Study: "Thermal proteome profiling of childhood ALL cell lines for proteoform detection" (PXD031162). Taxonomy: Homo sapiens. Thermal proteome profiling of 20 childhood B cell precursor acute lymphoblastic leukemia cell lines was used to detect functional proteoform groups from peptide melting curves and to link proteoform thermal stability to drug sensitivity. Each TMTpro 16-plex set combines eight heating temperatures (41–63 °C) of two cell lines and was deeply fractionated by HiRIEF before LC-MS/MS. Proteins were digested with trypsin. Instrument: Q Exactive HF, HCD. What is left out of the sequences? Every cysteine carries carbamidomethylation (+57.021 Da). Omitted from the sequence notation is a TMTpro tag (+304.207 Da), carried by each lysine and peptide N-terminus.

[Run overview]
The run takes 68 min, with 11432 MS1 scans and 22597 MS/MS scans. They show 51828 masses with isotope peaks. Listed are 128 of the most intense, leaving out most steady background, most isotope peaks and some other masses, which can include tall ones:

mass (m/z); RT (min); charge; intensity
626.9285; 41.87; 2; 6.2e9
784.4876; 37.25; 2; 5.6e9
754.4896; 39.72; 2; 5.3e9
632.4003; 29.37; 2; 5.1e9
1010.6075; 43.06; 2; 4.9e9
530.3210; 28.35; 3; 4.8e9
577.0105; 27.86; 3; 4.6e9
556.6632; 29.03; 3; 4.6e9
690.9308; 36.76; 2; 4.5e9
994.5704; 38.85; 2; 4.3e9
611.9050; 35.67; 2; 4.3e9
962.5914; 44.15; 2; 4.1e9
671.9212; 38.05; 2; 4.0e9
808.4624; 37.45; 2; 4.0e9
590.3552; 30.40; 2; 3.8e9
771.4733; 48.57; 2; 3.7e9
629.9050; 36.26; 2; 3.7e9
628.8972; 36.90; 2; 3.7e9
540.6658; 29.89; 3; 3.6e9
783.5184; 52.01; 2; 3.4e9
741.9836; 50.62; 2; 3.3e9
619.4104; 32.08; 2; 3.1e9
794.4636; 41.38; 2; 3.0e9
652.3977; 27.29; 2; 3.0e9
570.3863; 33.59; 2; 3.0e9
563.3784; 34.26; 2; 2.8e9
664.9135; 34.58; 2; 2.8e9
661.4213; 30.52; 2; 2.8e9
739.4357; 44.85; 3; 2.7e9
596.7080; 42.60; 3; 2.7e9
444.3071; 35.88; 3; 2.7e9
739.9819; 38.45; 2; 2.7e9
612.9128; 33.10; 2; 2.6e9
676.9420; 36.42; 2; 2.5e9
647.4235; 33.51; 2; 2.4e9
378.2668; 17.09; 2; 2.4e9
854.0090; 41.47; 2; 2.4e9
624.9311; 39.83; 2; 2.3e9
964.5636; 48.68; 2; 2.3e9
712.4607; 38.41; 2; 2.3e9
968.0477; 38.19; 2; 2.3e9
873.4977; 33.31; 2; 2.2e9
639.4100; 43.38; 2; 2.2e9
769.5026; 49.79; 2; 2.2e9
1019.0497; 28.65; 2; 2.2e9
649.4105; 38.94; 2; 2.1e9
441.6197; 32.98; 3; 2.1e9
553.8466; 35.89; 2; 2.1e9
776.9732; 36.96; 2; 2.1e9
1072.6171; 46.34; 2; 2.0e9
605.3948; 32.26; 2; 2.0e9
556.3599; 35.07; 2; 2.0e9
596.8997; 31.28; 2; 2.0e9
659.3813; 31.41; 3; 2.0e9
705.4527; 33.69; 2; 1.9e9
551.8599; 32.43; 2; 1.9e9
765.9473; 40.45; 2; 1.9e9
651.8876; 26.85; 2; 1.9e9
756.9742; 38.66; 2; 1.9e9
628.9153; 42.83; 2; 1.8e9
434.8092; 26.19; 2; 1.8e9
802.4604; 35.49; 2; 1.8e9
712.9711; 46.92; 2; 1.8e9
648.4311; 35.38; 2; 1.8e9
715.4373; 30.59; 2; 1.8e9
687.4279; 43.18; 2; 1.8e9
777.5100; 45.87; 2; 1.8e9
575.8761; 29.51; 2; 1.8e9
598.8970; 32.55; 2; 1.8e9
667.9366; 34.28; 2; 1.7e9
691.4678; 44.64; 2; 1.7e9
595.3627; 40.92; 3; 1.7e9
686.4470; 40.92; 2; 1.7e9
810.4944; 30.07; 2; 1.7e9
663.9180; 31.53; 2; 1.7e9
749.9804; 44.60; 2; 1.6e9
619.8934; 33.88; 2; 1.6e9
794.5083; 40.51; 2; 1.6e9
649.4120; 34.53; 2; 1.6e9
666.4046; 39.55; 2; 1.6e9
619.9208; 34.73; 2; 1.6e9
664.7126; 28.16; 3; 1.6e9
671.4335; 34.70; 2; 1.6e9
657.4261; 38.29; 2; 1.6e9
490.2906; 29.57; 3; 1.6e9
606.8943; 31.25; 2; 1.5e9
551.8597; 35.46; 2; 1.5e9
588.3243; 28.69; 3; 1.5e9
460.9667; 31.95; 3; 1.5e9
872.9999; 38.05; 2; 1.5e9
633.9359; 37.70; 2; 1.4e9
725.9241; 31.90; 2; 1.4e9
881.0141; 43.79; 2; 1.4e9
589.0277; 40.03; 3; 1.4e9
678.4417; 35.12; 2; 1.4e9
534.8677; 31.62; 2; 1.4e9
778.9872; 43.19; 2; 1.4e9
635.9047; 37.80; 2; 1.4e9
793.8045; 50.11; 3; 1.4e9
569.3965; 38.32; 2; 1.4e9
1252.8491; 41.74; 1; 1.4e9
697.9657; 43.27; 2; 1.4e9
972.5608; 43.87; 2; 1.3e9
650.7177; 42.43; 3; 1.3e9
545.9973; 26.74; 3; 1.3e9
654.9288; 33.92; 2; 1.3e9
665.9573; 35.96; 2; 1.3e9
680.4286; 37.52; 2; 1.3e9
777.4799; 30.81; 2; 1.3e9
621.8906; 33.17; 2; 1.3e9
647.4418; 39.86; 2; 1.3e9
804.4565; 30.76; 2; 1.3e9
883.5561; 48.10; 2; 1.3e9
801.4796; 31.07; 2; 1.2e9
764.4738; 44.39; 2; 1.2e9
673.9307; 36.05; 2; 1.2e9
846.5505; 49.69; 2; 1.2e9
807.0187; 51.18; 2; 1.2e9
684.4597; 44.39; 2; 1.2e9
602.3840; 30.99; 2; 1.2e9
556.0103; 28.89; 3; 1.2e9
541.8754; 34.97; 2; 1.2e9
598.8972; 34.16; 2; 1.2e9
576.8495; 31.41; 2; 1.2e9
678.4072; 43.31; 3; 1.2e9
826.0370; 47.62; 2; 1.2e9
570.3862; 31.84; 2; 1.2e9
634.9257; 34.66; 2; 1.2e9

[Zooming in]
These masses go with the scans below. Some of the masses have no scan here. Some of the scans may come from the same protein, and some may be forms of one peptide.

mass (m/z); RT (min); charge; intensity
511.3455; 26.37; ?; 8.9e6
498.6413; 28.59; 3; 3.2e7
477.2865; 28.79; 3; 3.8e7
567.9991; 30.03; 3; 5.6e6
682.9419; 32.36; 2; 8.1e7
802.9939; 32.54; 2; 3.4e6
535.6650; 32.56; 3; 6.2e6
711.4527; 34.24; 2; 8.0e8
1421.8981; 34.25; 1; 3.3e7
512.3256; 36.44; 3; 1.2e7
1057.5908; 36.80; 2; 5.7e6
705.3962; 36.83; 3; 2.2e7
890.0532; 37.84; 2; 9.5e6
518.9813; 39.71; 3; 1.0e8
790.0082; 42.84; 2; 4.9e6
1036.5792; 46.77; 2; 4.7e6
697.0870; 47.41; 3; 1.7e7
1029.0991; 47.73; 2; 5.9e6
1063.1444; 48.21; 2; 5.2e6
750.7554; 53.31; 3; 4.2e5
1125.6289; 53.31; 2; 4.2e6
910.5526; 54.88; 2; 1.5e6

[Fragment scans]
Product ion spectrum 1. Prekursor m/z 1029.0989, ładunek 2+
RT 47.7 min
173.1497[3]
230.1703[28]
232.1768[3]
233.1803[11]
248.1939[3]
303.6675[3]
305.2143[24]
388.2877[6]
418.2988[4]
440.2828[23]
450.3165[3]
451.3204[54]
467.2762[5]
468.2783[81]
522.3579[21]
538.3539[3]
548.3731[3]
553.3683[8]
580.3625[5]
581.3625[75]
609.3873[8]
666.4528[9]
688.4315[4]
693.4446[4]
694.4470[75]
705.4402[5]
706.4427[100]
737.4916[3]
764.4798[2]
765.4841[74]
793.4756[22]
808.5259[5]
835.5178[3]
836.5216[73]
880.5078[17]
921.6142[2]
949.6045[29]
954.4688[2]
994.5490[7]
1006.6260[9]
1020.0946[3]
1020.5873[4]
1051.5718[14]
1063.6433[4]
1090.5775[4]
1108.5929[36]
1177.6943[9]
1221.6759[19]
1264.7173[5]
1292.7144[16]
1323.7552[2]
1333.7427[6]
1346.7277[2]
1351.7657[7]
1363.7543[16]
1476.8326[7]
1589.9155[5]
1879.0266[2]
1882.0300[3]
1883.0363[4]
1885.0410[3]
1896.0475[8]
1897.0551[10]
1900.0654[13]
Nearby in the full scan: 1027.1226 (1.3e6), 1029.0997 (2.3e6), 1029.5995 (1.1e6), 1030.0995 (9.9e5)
Matched peaks: 451.3204 -> y1, 522.3579 -> y2, 609.3873 -> y3, 706.4427 -> y4, 793.4756 -> y5, 880.5078 -> y6, 994.5490 -> y7, 1051.5718 -> y8, 1108.5929 -> y9, 1221.6759 -> y10, 1292.7144 -> y11, 1363.7543 -> y12, 1476.8326 -> y13, 1589.9155 -> y14, 468.2783 -> b1, 581.3625 -> b2, 694.4470 -> b3, 765.4841 -> b4, 836.5216 -> b5, 949.6045 -> b6, 1006.6260 -> b7, 1063.6433 -> b8, 1177.6943 -> b9, 1264.7173 -> b10, 1351.7657 -> b11, 688.4315 -> y4-H2O, 1090.5775 -> y9-H2O, 1346.7277 -> y12-NH3, 1333.7427 -> b11-H2O, 440.2828 -> a1, 553.3683 -> a2, 666.4528 -> a3, 737.4916 -> a4, 808.5259 -> a5, 921.6142 -> a6, 1323.7552 -> a11, 1020.0946 -> precursor-H2O²⁺, 1020.5873 -> precursor-NH3²⁺, 305.2143 -> cleaved tag
What it could be:
* YLLAALGGNSSPSAK	firm, 99%
Source protein: Large ribosomal subunit protein P2 (RPLP2, P05387)

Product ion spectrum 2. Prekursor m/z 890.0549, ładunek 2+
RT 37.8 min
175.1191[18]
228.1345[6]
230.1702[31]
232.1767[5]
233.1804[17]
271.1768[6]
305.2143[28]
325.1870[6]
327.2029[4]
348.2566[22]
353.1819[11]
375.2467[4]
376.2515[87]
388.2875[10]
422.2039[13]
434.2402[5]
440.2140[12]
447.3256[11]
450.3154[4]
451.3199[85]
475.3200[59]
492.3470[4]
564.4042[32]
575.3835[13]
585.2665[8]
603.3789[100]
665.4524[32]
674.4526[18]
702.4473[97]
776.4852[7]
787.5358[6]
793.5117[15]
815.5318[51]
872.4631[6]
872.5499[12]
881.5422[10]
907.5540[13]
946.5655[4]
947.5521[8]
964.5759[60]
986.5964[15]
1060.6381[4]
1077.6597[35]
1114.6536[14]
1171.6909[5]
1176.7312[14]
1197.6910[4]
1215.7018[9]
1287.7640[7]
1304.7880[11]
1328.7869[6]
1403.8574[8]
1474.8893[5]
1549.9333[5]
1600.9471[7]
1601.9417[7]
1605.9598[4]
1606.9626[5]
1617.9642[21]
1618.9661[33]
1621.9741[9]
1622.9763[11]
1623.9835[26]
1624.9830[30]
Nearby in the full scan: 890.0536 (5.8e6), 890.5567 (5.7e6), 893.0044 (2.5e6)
Matched peaks: 451.3199 -> y1, 564.4042 -> y2, 665.4524 -> y3, 793.5117 -> y4, 907.5540 -> y5, 964.5759 -> y6, 1077.6597 -> y7, 1176.7312 -> y8, 1304.7880 -> y9, 1403.8574 -> y10, 376.2515 -> b1, 475.3200 -> b2, 603.3789 -> b3, 702.4473 -> b4, 815.5318 -> b5, 872.5499 -> b6, 986.5964 -> b7, 1114.6536 -> b8, 1215.7018 -> b9, 1328.7869 -> b10, 776.4852 -> y4-NH3, 946.5655 -> y6-H2O, 947.5521 -> y6-NH3, 1060.6381 -> y7-NH3, 1287.7640 -> y9-NH3, 1197.6910 -> b9-H2O, 348.2566 -> a1, 447.3256 -> a2, 575.3835 -> a3, 674.4526 -> a4, 787.5358 -> a5, 881.5422 -> precursor-NH3²⁺, 228.1345 -> int(VQ), 327.2029 -> int(VQV), 305.2143 -> cleaved tag
What it could be:
* AVQVIGNQTLK	firm, 99%
Source protein: Terminal uridylyltransferase 4 (TUT4, Q5TAX3)

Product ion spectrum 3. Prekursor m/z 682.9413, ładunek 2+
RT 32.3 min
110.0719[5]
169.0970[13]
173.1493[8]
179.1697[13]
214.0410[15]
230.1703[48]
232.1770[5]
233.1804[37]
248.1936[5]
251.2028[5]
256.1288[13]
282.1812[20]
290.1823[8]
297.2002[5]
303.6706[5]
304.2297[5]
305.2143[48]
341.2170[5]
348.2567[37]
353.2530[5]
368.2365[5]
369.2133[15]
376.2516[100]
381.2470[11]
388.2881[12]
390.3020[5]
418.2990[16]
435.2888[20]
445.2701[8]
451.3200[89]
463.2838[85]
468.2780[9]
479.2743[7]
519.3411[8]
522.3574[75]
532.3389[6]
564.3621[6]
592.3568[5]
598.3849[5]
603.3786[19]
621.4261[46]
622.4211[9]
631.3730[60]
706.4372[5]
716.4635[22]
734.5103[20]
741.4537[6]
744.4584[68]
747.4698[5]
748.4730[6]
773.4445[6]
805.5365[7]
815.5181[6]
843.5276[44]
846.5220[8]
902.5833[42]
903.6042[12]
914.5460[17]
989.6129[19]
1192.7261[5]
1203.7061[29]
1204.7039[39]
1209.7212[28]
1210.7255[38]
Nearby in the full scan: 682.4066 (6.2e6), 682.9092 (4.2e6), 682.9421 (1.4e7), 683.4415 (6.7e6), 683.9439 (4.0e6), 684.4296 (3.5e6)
Matched peaks: 451.3200 -> y1, 522.3574 -> y2, 621.4261 -> y3, 734.5103 -> y4, 376.2516 -> b1, 463.2838 -> b2, 631.3730 -> b4, 744.4584 -> b5, 843.5276 -> b6, 445.2701 -> b2-H2O, 348.2567 -> a1, 435.2888 -> a2, 532.3389 -> a3, 603.3786 -> a4, 716.4635 -> a5, 169.0970 -> int(PA), 256.1288 -> int(SPA), 282.1812 -> int(PAL), 369.2133 -> int(SPAL), 381.2470 -> int(PALV), 305.2143 -> cleaved tag
What it could be:
* ASPALVAK	firm, 99%
Source protein: Signal transducing adapter molecule 1 (STAM, Q92783)

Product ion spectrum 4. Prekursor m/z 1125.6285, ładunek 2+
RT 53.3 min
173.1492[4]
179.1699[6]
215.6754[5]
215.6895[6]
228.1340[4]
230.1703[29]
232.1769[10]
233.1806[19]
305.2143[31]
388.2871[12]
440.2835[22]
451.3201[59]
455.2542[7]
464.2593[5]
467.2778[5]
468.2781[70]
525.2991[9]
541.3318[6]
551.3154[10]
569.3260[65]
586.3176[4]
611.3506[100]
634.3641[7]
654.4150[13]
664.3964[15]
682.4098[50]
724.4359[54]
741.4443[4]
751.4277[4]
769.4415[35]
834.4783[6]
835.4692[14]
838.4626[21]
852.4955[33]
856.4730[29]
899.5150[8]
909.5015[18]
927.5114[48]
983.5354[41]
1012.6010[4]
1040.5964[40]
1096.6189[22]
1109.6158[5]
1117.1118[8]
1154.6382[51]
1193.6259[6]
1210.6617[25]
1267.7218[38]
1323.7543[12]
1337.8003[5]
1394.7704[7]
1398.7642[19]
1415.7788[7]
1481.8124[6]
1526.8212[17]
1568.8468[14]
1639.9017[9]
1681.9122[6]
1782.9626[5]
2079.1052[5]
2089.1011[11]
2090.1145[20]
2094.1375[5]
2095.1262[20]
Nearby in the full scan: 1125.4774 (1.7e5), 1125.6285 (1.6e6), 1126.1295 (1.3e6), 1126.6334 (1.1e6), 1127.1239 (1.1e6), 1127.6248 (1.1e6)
Matched peaks: 451.3201 -> y1, 611.3506 -> y2, 724.4359 -> y3, 852.4955 -> y4, 983.5354 -> y5, 1096.6189 -> y6, 1210.6617 -> y7, 1323.7543 -> y8, 1394.7704 -> y9, 1481.8124 -> y10, 1568.8468 -> y11, 468.2781 -> b1, 569.3260 -> b2, 682.4098 -> b3, 769.4415 -> b4, 856.4730 -> b5, 927.5114 -> b6, 1040.5964 -> b7, 1154.6382 -> b8, 1267.7218 -> b9, 1398.7642 -> b10, 1526.8212 -> b11, 1639.9017 -> b12, 834.4783 -> y4-H2O, 835.4692 -> y4-NH3, 1193.6259 -> y7-NH3, 551.3154 -> b2-H2O, 664.3964 -> b3-H2O, 751.4277 -> b4-H2O, 838.4626 -> b5-H2O, 909.5015 -> b6-H2O, 440.2835 -> a1, 541.3318 -> a2, 654.4150 -> a3, 741.4443 -> a4, 899.5150 -> a6, 1012.6010 -> a7, 1117.1118 -> precursor-NH3²⁺, 228.1340 -> int(LN), 305.2143 -> cleaved tag
What it could be:
* YTISSALNLMQICK	firm, 99%
Source protein: Isoform 2 of Ribonuclease P protein subunit p30 (RPP30, P78346-2) (or a close relative)

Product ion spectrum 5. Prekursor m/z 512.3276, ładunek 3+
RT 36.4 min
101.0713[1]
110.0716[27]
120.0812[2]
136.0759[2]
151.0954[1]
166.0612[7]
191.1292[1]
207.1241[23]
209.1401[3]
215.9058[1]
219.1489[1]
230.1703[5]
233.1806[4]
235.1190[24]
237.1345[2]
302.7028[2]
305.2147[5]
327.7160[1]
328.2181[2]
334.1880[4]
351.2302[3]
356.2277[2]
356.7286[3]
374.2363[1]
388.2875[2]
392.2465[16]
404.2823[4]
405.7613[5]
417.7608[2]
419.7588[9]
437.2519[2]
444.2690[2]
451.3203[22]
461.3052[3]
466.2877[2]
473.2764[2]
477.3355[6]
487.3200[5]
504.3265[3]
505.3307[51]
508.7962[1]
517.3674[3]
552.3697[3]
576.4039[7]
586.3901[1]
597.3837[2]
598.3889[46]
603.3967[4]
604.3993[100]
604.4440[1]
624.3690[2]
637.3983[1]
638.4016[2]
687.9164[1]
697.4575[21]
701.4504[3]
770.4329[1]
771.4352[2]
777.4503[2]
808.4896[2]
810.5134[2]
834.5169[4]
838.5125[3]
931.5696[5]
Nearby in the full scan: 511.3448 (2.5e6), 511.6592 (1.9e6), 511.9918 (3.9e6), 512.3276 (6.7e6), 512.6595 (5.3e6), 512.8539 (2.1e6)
Matched peaks: 451.3203 -> y1, 598.3889 -> y2, 697.4575 -> y3, 834.5169 -> y4, 417.7608 -> y4²⁺, 931.5696 -> y5, 466.2877 -> y5²⁺, 392.2465 -> b1, 505.3307 -> b2, 604.3993 -> b3, 701.4504 -> b4, 838.5125 -> b5, 419.7588 -> b5²⁺, 487.3200 -> b2-H2O, 586.3901 -> b3-H2O, 477.3355 -> a2, 576.4039 -> a3, 810.5134 -> a5, 207.1241 -> int(PH-CO), 209.1401 -> int(HV-CO), 235.1190 -> int(PH), 237.1345 -> int(HV), 334.1880 -> int(VPH), 110.0716 -> imm(H), 120.0812 -> imm(F), 305.2147 -> cleaved tag
What it could be:
* SIVPHVFK	firm, 99%
Source protein: Ubiquitin carboxyl-terminal hydrolase 11 (USP11, P51784)

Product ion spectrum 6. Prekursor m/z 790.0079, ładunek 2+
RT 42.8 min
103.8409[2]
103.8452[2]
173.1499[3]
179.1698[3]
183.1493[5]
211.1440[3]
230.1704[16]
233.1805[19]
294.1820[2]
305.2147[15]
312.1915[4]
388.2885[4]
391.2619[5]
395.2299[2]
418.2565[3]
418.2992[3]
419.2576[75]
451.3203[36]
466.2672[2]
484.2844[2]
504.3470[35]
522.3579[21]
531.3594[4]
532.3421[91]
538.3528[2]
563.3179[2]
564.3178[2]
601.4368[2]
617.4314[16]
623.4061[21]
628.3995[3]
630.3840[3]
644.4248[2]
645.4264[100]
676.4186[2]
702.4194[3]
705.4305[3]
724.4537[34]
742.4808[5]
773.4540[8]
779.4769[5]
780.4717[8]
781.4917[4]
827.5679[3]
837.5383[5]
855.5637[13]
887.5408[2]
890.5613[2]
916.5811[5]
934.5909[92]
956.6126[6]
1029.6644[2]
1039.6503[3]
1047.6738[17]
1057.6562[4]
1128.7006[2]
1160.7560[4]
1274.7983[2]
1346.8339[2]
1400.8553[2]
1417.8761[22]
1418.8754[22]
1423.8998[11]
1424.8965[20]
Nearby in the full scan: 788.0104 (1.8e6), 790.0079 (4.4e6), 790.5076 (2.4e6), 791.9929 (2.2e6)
Matched peaks: 451.3203 -> y1, 522.3579 -> y2, 623.4061 -> y3, 724.4537 -> y4, 837.5383 -> y5, 934.5909 -> y6, 1047.6738 -> y7, 1160.7560 -> y8, 419.2576 -> b1, 532.3421 -> b2, 645.4264 -> b3, 742.4808 -> b4, 855.5637 -> b5, 956.6126 -> b6, 1057.6562 -> b7, 1128.7006 -> b8, 916.5811 -> y6-H2O, 1029.6644 -> y7-H2O, 628.3995 -> b3-NH3, 1039.6503 -> b7-H2O, 391.2619 -> a1, 504.3470 -> a2, 617.4314 -> a3, 827.5679 -> a5, 781.4917 -> precursor-NH3²⁺, 183.1493 -> int(LP-CO), 211.1440 -> int(LP), 294.1820 -> int(PIT-H2O), 312.1915 -> int(PIT), 305.2147 -> cleaved tag
What it could be:
* NILPITTAK	firm, 99%
Source protein: Terminal uridylyltransferase 4 (TUT4, Q5TAX3) (or a close relative)

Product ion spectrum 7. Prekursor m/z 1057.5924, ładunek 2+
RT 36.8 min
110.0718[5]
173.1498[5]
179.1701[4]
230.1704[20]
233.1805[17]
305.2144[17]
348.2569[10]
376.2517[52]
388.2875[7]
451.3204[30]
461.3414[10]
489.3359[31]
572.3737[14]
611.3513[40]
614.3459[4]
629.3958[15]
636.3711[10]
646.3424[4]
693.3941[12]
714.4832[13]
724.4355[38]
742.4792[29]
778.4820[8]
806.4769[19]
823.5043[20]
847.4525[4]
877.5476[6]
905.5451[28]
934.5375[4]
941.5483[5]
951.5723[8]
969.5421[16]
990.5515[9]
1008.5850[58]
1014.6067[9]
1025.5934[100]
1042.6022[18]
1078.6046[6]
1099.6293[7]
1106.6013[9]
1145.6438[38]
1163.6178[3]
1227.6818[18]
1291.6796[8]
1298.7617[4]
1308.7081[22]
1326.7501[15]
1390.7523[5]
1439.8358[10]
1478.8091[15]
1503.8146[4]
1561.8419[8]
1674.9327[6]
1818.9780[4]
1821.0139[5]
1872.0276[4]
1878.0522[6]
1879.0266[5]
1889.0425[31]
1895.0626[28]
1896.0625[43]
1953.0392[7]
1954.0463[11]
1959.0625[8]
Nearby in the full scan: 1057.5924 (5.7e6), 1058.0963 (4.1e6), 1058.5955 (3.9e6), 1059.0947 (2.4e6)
Matched peaks: 451.3204 -> y1, 611.3513 -> y2, 724.4355 -> y3, 823.5043 -> y4, 1008.5850 -> y6, 1145.6438 -> y7, 1308.7081 -> y8, 1478.8091 -> y10, 376.2517 -> b1, 489.3359 -> b2, 636.3711 -> b3, 693.3941 -> b4, 806.4769 -> b5, 969.5421 -> b6, 1106.6013 -> b7, 1163.6178 -> b8, 1291.6796 -> b9, 646.3424 -> b9²⁺, 1390.7523 -> b10, 934.5375 -> y5-NH3, 1561.8419 -> y11-CH4SO, 1674.9327 -> y12-CH4SO, 572.3737 -> b3-CH4SO, 629.3958 -> b4-CH4SO, 742.4792 -> b5-CH4SO, 905.5451 -> b6-CH4SO, 1042.6022 -> b7-CH4SO, 1099.6293 -> b8-CH4SO, 1227.6818 -> b9-CH4SO, 1326.7501 -> b10-CH4SO, 1439.8358 -> b11-CH4SO, 348.2569 -> a1, 461.3414 -> a2, 778.4820 -> a5, 941.5483 -> a6, 1078.6046 -> a7, 1025.5934 -> precursor-CH4SO²⁺, 110.0718 -> imm(H), 305.2144 -> cleaved tag
What it could be:
* ALM(+15.99)GLYHGQVLCK	firm, 99%
Source protein: Trifunctional enzyme subunit alpha, mitochondrial (HADHA, P40939)

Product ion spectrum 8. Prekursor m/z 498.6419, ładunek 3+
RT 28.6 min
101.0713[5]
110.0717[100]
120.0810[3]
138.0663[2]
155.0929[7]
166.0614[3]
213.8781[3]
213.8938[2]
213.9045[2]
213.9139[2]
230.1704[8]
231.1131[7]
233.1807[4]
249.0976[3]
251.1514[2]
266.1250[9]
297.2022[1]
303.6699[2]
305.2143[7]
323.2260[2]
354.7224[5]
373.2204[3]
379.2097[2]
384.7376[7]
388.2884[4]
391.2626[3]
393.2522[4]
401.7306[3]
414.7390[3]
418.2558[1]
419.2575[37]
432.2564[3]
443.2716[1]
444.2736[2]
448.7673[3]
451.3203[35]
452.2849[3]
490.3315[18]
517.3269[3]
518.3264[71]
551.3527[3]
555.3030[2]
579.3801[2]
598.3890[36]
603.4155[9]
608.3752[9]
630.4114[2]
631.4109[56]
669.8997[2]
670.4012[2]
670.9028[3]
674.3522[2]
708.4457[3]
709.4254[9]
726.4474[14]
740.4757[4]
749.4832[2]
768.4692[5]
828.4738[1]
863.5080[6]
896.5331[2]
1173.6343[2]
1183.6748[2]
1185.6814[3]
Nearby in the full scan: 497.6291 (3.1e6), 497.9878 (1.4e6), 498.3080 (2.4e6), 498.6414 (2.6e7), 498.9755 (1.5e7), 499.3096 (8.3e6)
Matched peaks: 451.3203 -> y1, 598.3890 -> y2, 726.4474 -> y3, 863.5080 -> y4, 432.2564 -> y4²⁺, 419.2575 -> b1, 518.3264 -> b2, 631.4109 -> b3, 768.4692 -> b4, 384.7376 -> b4²⁺, 896.5331 -> b5, 448.7673 -> b5²⁺, 709.4254 -> y3-NH3, 391.2626 -> a1, 490.3315 -> a2, 603.4155 -> a3, 740.4757 -> a4, 251.1514 -> int(IH), 266.1250 -> int(HQ), 379.2097 -> int(IHQ), 101.0713 -> imm(Q), 110.0717 -> imm(H), 120.0810 -> imm(F), 305.2143 -> cleaved tag
What it could be:
* NVIHQFK	firm, 99%
Source protein: Lysine-specific demethylase 9 (RSBN1, Q5VWQ0)

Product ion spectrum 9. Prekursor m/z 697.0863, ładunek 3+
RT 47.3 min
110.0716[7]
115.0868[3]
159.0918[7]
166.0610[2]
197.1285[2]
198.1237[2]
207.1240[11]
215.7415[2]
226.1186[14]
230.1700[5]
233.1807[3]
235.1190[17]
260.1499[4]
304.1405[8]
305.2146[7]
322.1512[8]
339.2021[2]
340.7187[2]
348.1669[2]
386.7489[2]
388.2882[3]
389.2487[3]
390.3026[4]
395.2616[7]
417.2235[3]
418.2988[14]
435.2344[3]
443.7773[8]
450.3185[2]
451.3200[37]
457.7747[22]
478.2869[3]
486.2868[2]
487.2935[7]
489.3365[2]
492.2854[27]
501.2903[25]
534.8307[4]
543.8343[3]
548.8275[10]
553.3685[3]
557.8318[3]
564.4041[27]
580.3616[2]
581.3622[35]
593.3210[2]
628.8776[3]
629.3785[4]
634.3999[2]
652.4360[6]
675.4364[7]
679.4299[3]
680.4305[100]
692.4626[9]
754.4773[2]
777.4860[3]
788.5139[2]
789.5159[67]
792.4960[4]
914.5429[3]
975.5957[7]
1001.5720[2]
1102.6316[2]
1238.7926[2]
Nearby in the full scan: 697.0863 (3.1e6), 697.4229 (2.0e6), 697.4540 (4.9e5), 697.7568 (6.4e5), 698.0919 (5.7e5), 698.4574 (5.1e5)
Matched peaks: 451.3200 -> y1, 564.4041 -> y2, 692.4626 -> y3, 789.5159 -> y4, 395.2616 -> y4²⁺, 975.5957 -> y5, 418.2988 -> b1, 581.3622 -> b2, 680.4305 -> b3, 777.4860 -> b4, 914.5429 -> b5, 457.7747 -> b5²⁺, 1001.5720 -> b6, 501.2903 -> b6²⁺, 557.8318 -> b7²⁺, 675.4364 -> y3-NH3, 386.7489 -> y4-NH3²⁺, 492.2854 -> b6-H2O²⁺, 548.8275 -> b7-H2O²⁺, 390.3026 -> a1, 553.3685 -> a2, 652.4360 -> a3, 197.1285 -> int(VP), 198.1237 -> int(PQ-CO), 207.1240 -> int(PH-CO), 226.1186 -> int(PQ), 235.1190 -> int(PH), 304.1405 -> int(PHS-H2O), 322.1512 -> int(PHS), 339.2021 -> int(PQI), 435.2344 -> int(PHSL), 110.0716 -> imm(H), 159.0918 -> imm(W), 305.2146 -> cleaved tag
What it could be:
* LYVPHSLWPQIK	firm, 99%
Source protein: Delta-1-pyrroline-5-carboxylate dehydrogenase, mitochondrial (ALDH4A1, P30038)

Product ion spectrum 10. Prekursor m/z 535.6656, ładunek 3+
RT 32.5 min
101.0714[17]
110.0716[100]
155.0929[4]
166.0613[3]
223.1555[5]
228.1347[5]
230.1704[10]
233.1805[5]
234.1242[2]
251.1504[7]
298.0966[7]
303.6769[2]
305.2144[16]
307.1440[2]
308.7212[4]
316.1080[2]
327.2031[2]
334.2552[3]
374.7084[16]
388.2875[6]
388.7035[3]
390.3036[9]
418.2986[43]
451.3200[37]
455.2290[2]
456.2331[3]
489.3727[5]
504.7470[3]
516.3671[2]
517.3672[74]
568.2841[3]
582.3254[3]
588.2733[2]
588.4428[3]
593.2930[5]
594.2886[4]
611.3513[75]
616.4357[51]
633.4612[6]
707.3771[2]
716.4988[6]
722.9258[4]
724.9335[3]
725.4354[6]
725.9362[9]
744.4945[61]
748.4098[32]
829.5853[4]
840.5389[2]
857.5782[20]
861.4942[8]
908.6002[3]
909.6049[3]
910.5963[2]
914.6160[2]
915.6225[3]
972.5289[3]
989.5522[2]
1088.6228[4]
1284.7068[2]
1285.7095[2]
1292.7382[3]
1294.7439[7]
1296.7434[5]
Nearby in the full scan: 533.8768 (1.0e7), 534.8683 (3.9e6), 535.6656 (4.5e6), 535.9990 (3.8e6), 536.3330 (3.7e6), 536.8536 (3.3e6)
Matched peaks: 451.3200 -> y1, 611.3513 -> y2, 748.4098 -> y3, 374.7084 -> y3²⁺, 861.4942 -> y4, 989.5522 -> y5, 1088.6228 -> y6, 418.2986 -> b1, 517.3672 -> b2, 616.4357 -> b3, 744.4945 -> b4, 857.5782 -> b5, 972.5289 -> y5-NH3, 390.3036 -> a1, 489.3727 -> a2, 588.4428 -> a3, 716.4988 -> a4, 829.5853 -> a5, 223.1555 -> int(LH-CO), 228.1347 -> int(VQ), 251.1504 -> int(LH), 298.0966 -> int(HC), 327.2031 -> int(VVQ), 101.0714 -> imm(Q), 110.0716 -> imm(H), 305.2144 -> cleaved tag
What it could be:
* LVVQLHCK	firm, 99%
Source protein: Cell cycle checkpoint control protein RAD9A (RAD9A, Q99638)

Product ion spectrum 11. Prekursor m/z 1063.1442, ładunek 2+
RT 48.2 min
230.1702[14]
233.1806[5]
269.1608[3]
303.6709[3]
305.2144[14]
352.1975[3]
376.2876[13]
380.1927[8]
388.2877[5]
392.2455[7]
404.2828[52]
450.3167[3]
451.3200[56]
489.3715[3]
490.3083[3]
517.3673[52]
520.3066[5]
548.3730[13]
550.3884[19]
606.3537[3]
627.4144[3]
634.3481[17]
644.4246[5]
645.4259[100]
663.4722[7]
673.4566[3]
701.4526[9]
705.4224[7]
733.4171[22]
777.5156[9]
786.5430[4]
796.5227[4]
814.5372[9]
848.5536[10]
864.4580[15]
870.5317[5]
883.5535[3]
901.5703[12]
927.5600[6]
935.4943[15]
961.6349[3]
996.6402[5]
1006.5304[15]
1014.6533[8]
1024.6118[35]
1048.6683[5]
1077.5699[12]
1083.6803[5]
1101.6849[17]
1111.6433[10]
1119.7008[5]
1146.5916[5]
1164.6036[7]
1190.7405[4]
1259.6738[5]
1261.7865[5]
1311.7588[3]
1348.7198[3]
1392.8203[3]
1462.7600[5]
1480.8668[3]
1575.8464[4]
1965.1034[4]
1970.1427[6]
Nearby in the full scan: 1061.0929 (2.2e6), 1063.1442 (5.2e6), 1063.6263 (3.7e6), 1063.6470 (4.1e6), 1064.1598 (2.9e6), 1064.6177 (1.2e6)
Matched peaks: 451.3200 -> y1, 548.3730 -> y2, 645.4259 -> y3, 870.5317 -> y5, 927.5600 -> y6, 1024.6118 -> y7, 1111.6433 -> y8, 1311.7588 -> y10, 404.2828 -> b1, 517.3673 -> b2, 701.4526 -> b4, 814.5372 -> b5, 901.5703 -> b6, 1014.6533 -> b7, 1101.6849 -> b8, 1480.8668 -> b12, 627.4144 -> y3-H2O, 796.5227 -> b5-H2O, 883.5535 -> b6-H2O, 996.6402 -> b7-H2O, 1083.6803 -> b8-H2O, 376.2876 -> a1, 489.3715 -> a2, 673.4566 -> a4, 786.5430 -> a5, 380.1927 -> int(PGPQ), 305.2144 -> cleaved tag
What it could be:
* VLPSISLSPGPQPPK	firm, 99%
Source protein: Cell cycle checkpoint control protein RAD9A (RAD9A, Q99638)

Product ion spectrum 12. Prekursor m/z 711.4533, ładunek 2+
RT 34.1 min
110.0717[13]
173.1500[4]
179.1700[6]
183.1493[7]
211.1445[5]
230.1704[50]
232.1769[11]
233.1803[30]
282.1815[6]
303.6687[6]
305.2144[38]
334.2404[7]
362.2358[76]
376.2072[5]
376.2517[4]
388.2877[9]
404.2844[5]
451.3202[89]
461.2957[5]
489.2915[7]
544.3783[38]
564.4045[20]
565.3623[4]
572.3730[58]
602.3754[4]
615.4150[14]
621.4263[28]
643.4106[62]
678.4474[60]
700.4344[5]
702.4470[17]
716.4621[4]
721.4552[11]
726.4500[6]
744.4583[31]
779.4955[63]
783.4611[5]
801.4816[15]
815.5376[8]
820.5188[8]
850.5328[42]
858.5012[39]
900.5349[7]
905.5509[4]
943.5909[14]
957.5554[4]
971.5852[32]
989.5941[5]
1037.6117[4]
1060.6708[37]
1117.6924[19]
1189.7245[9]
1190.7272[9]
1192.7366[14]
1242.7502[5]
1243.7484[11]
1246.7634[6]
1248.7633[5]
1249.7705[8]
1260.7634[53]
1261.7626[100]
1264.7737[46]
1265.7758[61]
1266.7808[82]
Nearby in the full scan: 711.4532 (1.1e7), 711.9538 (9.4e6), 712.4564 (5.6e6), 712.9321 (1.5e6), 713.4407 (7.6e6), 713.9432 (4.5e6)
Matched peaks: 451.3202 -> y1, 564.4045 -> y2, 621.4263 -> y3, 678.4474 -> y4, 779.4955 -> y5, 850.5328 -> y6, 1060.6708 -> y8, 362.2358 -> b1, 572.3730 -> b3, 643.4106 -> b4, 744.4583 -> b5, 801.4816 -> b6, 858.5012 -> b7, 971.5852 -> b8, 726.4500 -> b5-H2O, 334.2404 -> a1, 544.3783 -> a3, 615.4150 -> a4, 716.4621 -> a5, 943.5909 -> a8, 702.4470 -> precursor-H2O²⁺, 183.1493 -> int(PL-CO), 211.1445 -> int(PL), 282.1815 -> int(PLA), 305.2144 -> cleaved tag
What it could be:
* GPLATGGIK	firm, 99%
Source protein: Translation machinery-associated protein 7B (TMA7B, A0A024R1R8) (or a close relative)

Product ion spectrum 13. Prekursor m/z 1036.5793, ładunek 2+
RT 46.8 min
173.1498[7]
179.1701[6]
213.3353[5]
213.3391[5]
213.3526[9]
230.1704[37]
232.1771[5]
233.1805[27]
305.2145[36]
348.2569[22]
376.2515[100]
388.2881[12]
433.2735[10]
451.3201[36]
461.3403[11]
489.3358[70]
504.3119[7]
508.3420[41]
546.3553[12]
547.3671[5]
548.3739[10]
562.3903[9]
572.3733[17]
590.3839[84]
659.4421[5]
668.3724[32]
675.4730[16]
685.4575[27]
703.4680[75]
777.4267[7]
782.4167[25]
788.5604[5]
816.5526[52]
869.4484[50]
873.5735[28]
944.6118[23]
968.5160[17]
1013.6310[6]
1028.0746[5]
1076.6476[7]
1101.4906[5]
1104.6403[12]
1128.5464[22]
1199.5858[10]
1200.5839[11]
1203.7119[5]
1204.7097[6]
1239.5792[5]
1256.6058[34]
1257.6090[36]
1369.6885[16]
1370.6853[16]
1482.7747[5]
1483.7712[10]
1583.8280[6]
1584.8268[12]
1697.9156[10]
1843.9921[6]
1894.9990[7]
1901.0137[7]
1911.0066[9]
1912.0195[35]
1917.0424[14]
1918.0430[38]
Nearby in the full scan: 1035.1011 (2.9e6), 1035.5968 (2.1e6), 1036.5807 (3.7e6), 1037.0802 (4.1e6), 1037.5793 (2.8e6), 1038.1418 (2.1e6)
Matched peaks: 451.3201 -> y1, 508.3420 -> y2, 668.3724 -> y3, 782.4167 -> y4, 869.4484 -> y5, 968.5160 -> y6, 1128.5464 -> y7, 1199.5858 -> y8, 1256.6058 -> y9, 1369.6885 -> y10, 1482.7747 -> y11, 1583.8280 -> y12, 376.2515 -> b1, 489.3358 -> b2, 590.3839 -> b3, 703.4680 -> b4, 816.5526 -> b5, 873.5735 -> b6, 944.6118 -> b7, 1104.6403 -> b8, 1203.7119 -> b9, 1239.5792 -> y9-NH3, 572.3733 -> b3-H2O, 685.4575 -> b4-H2O, 348.2569 -> a1, 461.3403 -> a2, 562.3903 -> a3, 675.4730 -> a4, 788.5604 -> a5, 1076.6476 -> a8, 1028.0746 -> precursor-NH3²⁺, 305.2145 -> cleaved tag, 1200.5839 -> y8 13C, 1204.7097 -> b9 13C, 1257.6090 -> y9 13C, 1370.6853 -> y10 13C
What it could be:
* ALTLLGACVSNCGK	firm, 99%
Source protein: Signal transducing adapter molecule 1 (STAM, Q92783)

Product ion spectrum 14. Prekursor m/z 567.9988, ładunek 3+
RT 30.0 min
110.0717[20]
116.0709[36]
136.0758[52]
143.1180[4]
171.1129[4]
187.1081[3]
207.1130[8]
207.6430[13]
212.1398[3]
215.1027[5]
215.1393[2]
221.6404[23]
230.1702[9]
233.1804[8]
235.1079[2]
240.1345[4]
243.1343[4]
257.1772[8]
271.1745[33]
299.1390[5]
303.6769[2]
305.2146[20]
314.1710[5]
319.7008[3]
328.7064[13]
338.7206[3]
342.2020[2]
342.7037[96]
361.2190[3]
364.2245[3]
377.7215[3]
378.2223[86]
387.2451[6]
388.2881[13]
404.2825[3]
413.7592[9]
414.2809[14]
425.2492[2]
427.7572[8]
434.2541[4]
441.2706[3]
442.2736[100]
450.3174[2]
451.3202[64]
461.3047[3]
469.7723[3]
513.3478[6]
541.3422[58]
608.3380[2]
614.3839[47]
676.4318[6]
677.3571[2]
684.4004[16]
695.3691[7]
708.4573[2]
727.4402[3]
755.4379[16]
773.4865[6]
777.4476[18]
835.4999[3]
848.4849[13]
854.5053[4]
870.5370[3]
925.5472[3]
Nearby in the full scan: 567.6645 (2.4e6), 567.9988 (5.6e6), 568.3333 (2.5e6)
Matched peaks: 451.3202 -> y1, 614.3839 -> y2, 777.4476 -> y3, 848.4849 -> y4, 442.2736 -> b1, 221.6404 -> b1²⁺, 541.3422 -> b2, 271.1745 -> b2²⁺, 684.4004 -> b3, 342.7037 -> b3²⁺, 755.4379 -> b4, 378.2223 -> b4²⁺, 854.5053 -> b5, 427.7572 -> b5²⁺, 925.5472 -> b6, 414.2809 -> a1, 513.3478 -> a2, 727.4402 -> a4, 143.1180 -> int(AV-CO), 171.1129 -> int(AV), 187.1081 -> int(E(+14.02)A-CO), 207.1130 -> int(AY-CO), 215.1027 -> int(E(+14.02)A), 215.1393 -> int(VE(+14.02)-CO), 235.1079 -> int(AY), 243.1343 -> int(VE(+14.02)), 314.1710 -> int(VE(+14.02)A), 110.0717 -> imm(H), 136.0758 -> imm(Y), 305.2146 -> cleaved tag
What it could be:
* HVE(+14.02)AVAYYK	good, 90%
Source protein: Small glutamine-rich tetratricopeptide repeat-containing protein alpha (SGTA, O43765)

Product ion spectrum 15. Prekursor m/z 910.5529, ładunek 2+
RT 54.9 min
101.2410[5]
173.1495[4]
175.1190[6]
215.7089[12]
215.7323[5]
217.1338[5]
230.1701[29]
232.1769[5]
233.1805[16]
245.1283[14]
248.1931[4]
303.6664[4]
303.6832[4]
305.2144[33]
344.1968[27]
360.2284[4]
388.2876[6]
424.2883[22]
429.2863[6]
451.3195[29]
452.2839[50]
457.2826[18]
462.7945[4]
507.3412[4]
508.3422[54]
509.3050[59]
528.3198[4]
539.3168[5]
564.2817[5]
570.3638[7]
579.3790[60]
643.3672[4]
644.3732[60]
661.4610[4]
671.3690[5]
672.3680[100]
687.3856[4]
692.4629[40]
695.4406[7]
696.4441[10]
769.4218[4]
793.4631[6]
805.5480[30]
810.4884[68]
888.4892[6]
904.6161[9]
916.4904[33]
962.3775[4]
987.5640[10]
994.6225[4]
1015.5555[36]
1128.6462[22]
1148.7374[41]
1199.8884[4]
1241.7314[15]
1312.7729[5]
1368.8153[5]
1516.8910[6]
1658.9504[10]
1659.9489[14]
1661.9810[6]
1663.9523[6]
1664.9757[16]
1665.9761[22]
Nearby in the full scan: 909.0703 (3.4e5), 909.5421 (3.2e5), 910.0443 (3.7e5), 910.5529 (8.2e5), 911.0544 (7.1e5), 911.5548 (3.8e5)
Matched peaks: 451.3195 -> y1, 508.3422 -> y2, 579.3790 -> y3, 692.4629 -> y4, 805.5480 -> y5, 904.6161 -> y6, 1148.7374 -> y8, 1368.8153 -> y10, 452.2839 -> b1, 509.3050 -> b2, 672.3680 -> b3, 769.4218 -> b4, 916.4904 -> b5, 1015.5555 -> b6, 1128.6462 -> b7, 1241.7314 -> b8, 1312.7729 -> b9, 424.2883 -> a1, 644.3732 -> a3, 888.4892 -> a5, 987.5640 -> a6, 217.1338 -> int(PF-CO), 245.1283 -> int(PF), 344.1968 -> int(PFV), 360.2284 -> int(FVI), 457.2826 -> int(PFVI), 570.3638 -> int(PFVII), 305.2144 -> cleaved tag
What it could be:
* FGYPFVIIAGK	firm, 99%
Source protein: Probable proline--tRNA ligase, mitochondrial (PARS2, Q7L3T8)

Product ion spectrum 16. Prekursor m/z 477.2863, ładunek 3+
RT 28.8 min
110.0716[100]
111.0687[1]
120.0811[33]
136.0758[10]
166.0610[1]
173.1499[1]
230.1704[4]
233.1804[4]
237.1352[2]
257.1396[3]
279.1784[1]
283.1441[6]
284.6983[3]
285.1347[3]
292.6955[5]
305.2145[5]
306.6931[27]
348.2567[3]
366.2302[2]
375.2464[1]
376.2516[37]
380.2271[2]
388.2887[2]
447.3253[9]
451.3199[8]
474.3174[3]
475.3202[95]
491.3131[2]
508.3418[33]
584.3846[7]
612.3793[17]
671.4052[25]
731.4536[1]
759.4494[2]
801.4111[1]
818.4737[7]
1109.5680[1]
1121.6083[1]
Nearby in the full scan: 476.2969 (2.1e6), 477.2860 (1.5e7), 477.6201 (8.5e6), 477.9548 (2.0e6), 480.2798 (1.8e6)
Matched peaks: 451.3199 -> y1, 508.3418 -> y2, 671.4052 -> y3, 818.4737 -> y4, 376.2516 -> b1, 475.3202 -> b2, 612.3793 -> b3, 306.6931 -> b3²⁺, 759.4494 -> b4, 380.2271 -> b4²⁺, 491.3131 -> y2-NH3, 348.2567 -> a1, 447.3253 -> a2, 584.3846 -> a3, 731.4536 -> a4, 237.1352 -> int(VH), 257.1396 -> int(HF-CO), 285.1347 -> int(HF), 110.0716 -> imm(H), 120.0811 -> imm(F), 136.0758 -> imm(Y), 305.2145 -> cleaved tag
What it could be:
* AVHFYGK	firm, 99%
Source protein: Small glutamine-rich tetratricopeptide repeat-containing protein alpha (SGTA, O43765)

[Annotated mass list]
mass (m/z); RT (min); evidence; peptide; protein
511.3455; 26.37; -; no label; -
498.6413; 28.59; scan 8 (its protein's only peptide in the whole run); NVIHQFK; RSBN1 (rests on one peptide)
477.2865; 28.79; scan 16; AVHFYGK; SGTA
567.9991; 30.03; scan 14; HVE(+14.02)AVAYYK; SGTA
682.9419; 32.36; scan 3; ASPALVAK; STAM
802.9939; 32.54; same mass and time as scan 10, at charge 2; LVVQLHCK; RAD9A
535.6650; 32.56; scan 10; LVVQLHCK; RAD9A
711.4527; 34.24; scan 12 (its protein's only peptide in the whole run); GPLATGGIK; TMA7B (or a close relative) (rests on one peptide)
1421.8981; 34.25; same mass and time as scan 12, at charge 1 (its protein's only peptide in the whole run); GPLATGGIK; TMA7B (or a close relative) (rests on one peptide)
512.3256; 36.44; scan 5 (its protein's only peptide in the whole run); SIVPHVFK; USP11 (rests on one peptide)
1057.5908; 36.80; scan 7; ALM(+15.99)GLYHGQVLCK; HADHA
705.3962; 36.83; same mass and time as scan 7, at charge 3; ALM(+15.99)GLYHGQVLCK; HADHA
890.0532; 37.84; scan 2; AVQVIGNQTLK; TUT4
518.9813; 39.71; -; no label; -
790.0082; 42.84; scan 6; NILPITTAK; TUT4 (or a close relative)
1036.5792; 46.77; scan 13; ALTLLGACVSNCGK; STAM
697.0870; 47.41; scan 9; LYVPHSLWPQIK; ALDH4A1
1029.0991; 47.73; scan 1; YLLAALGGNSSPSAK; RPLP2
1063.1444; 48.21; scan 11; VLPSISLSPGPQPPK; RAD9A
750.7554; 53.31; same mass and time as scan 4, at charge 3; YTISSALNLMQICK; RPP30 (or a close relative)
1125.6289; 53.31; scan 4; YTISSALNLMQICK; RPP30 (or a close relative)
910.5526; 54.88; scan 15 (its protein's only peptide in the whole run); FGYPFVIIAGK; PARS2 (rests on one peptide)

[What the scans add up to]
- Scans 2 and 6: 2 peptides of Terminal uridylyltransferase 4 (TUT4, Q5TAX3). These scans cover residues 25-35 and 1046-1054 of its 1644 residues. 1 of the peptides could also come from a close relative.
- Scans 3 and 13: 2 peptides of Signal transducing adapter molecule 1 (STAM, Q92783). These scans cover residues 65-78 and 155-162 of its 540 residues.
- Scans 10 and 11: 2 peptides of Cell cycle checkpoint control protein RAD9A (RAD9A, Q99638). These scans cover residues 108-115 and 321-335 of its 391 residues.
- Scans 14 and 16: 2 peptides of Small glutamine-rich tetratricopeptide repeat-containing protein alpha (SGTA, O43765). These scans cover residues 110-116 and 175-183 of its 313 residues.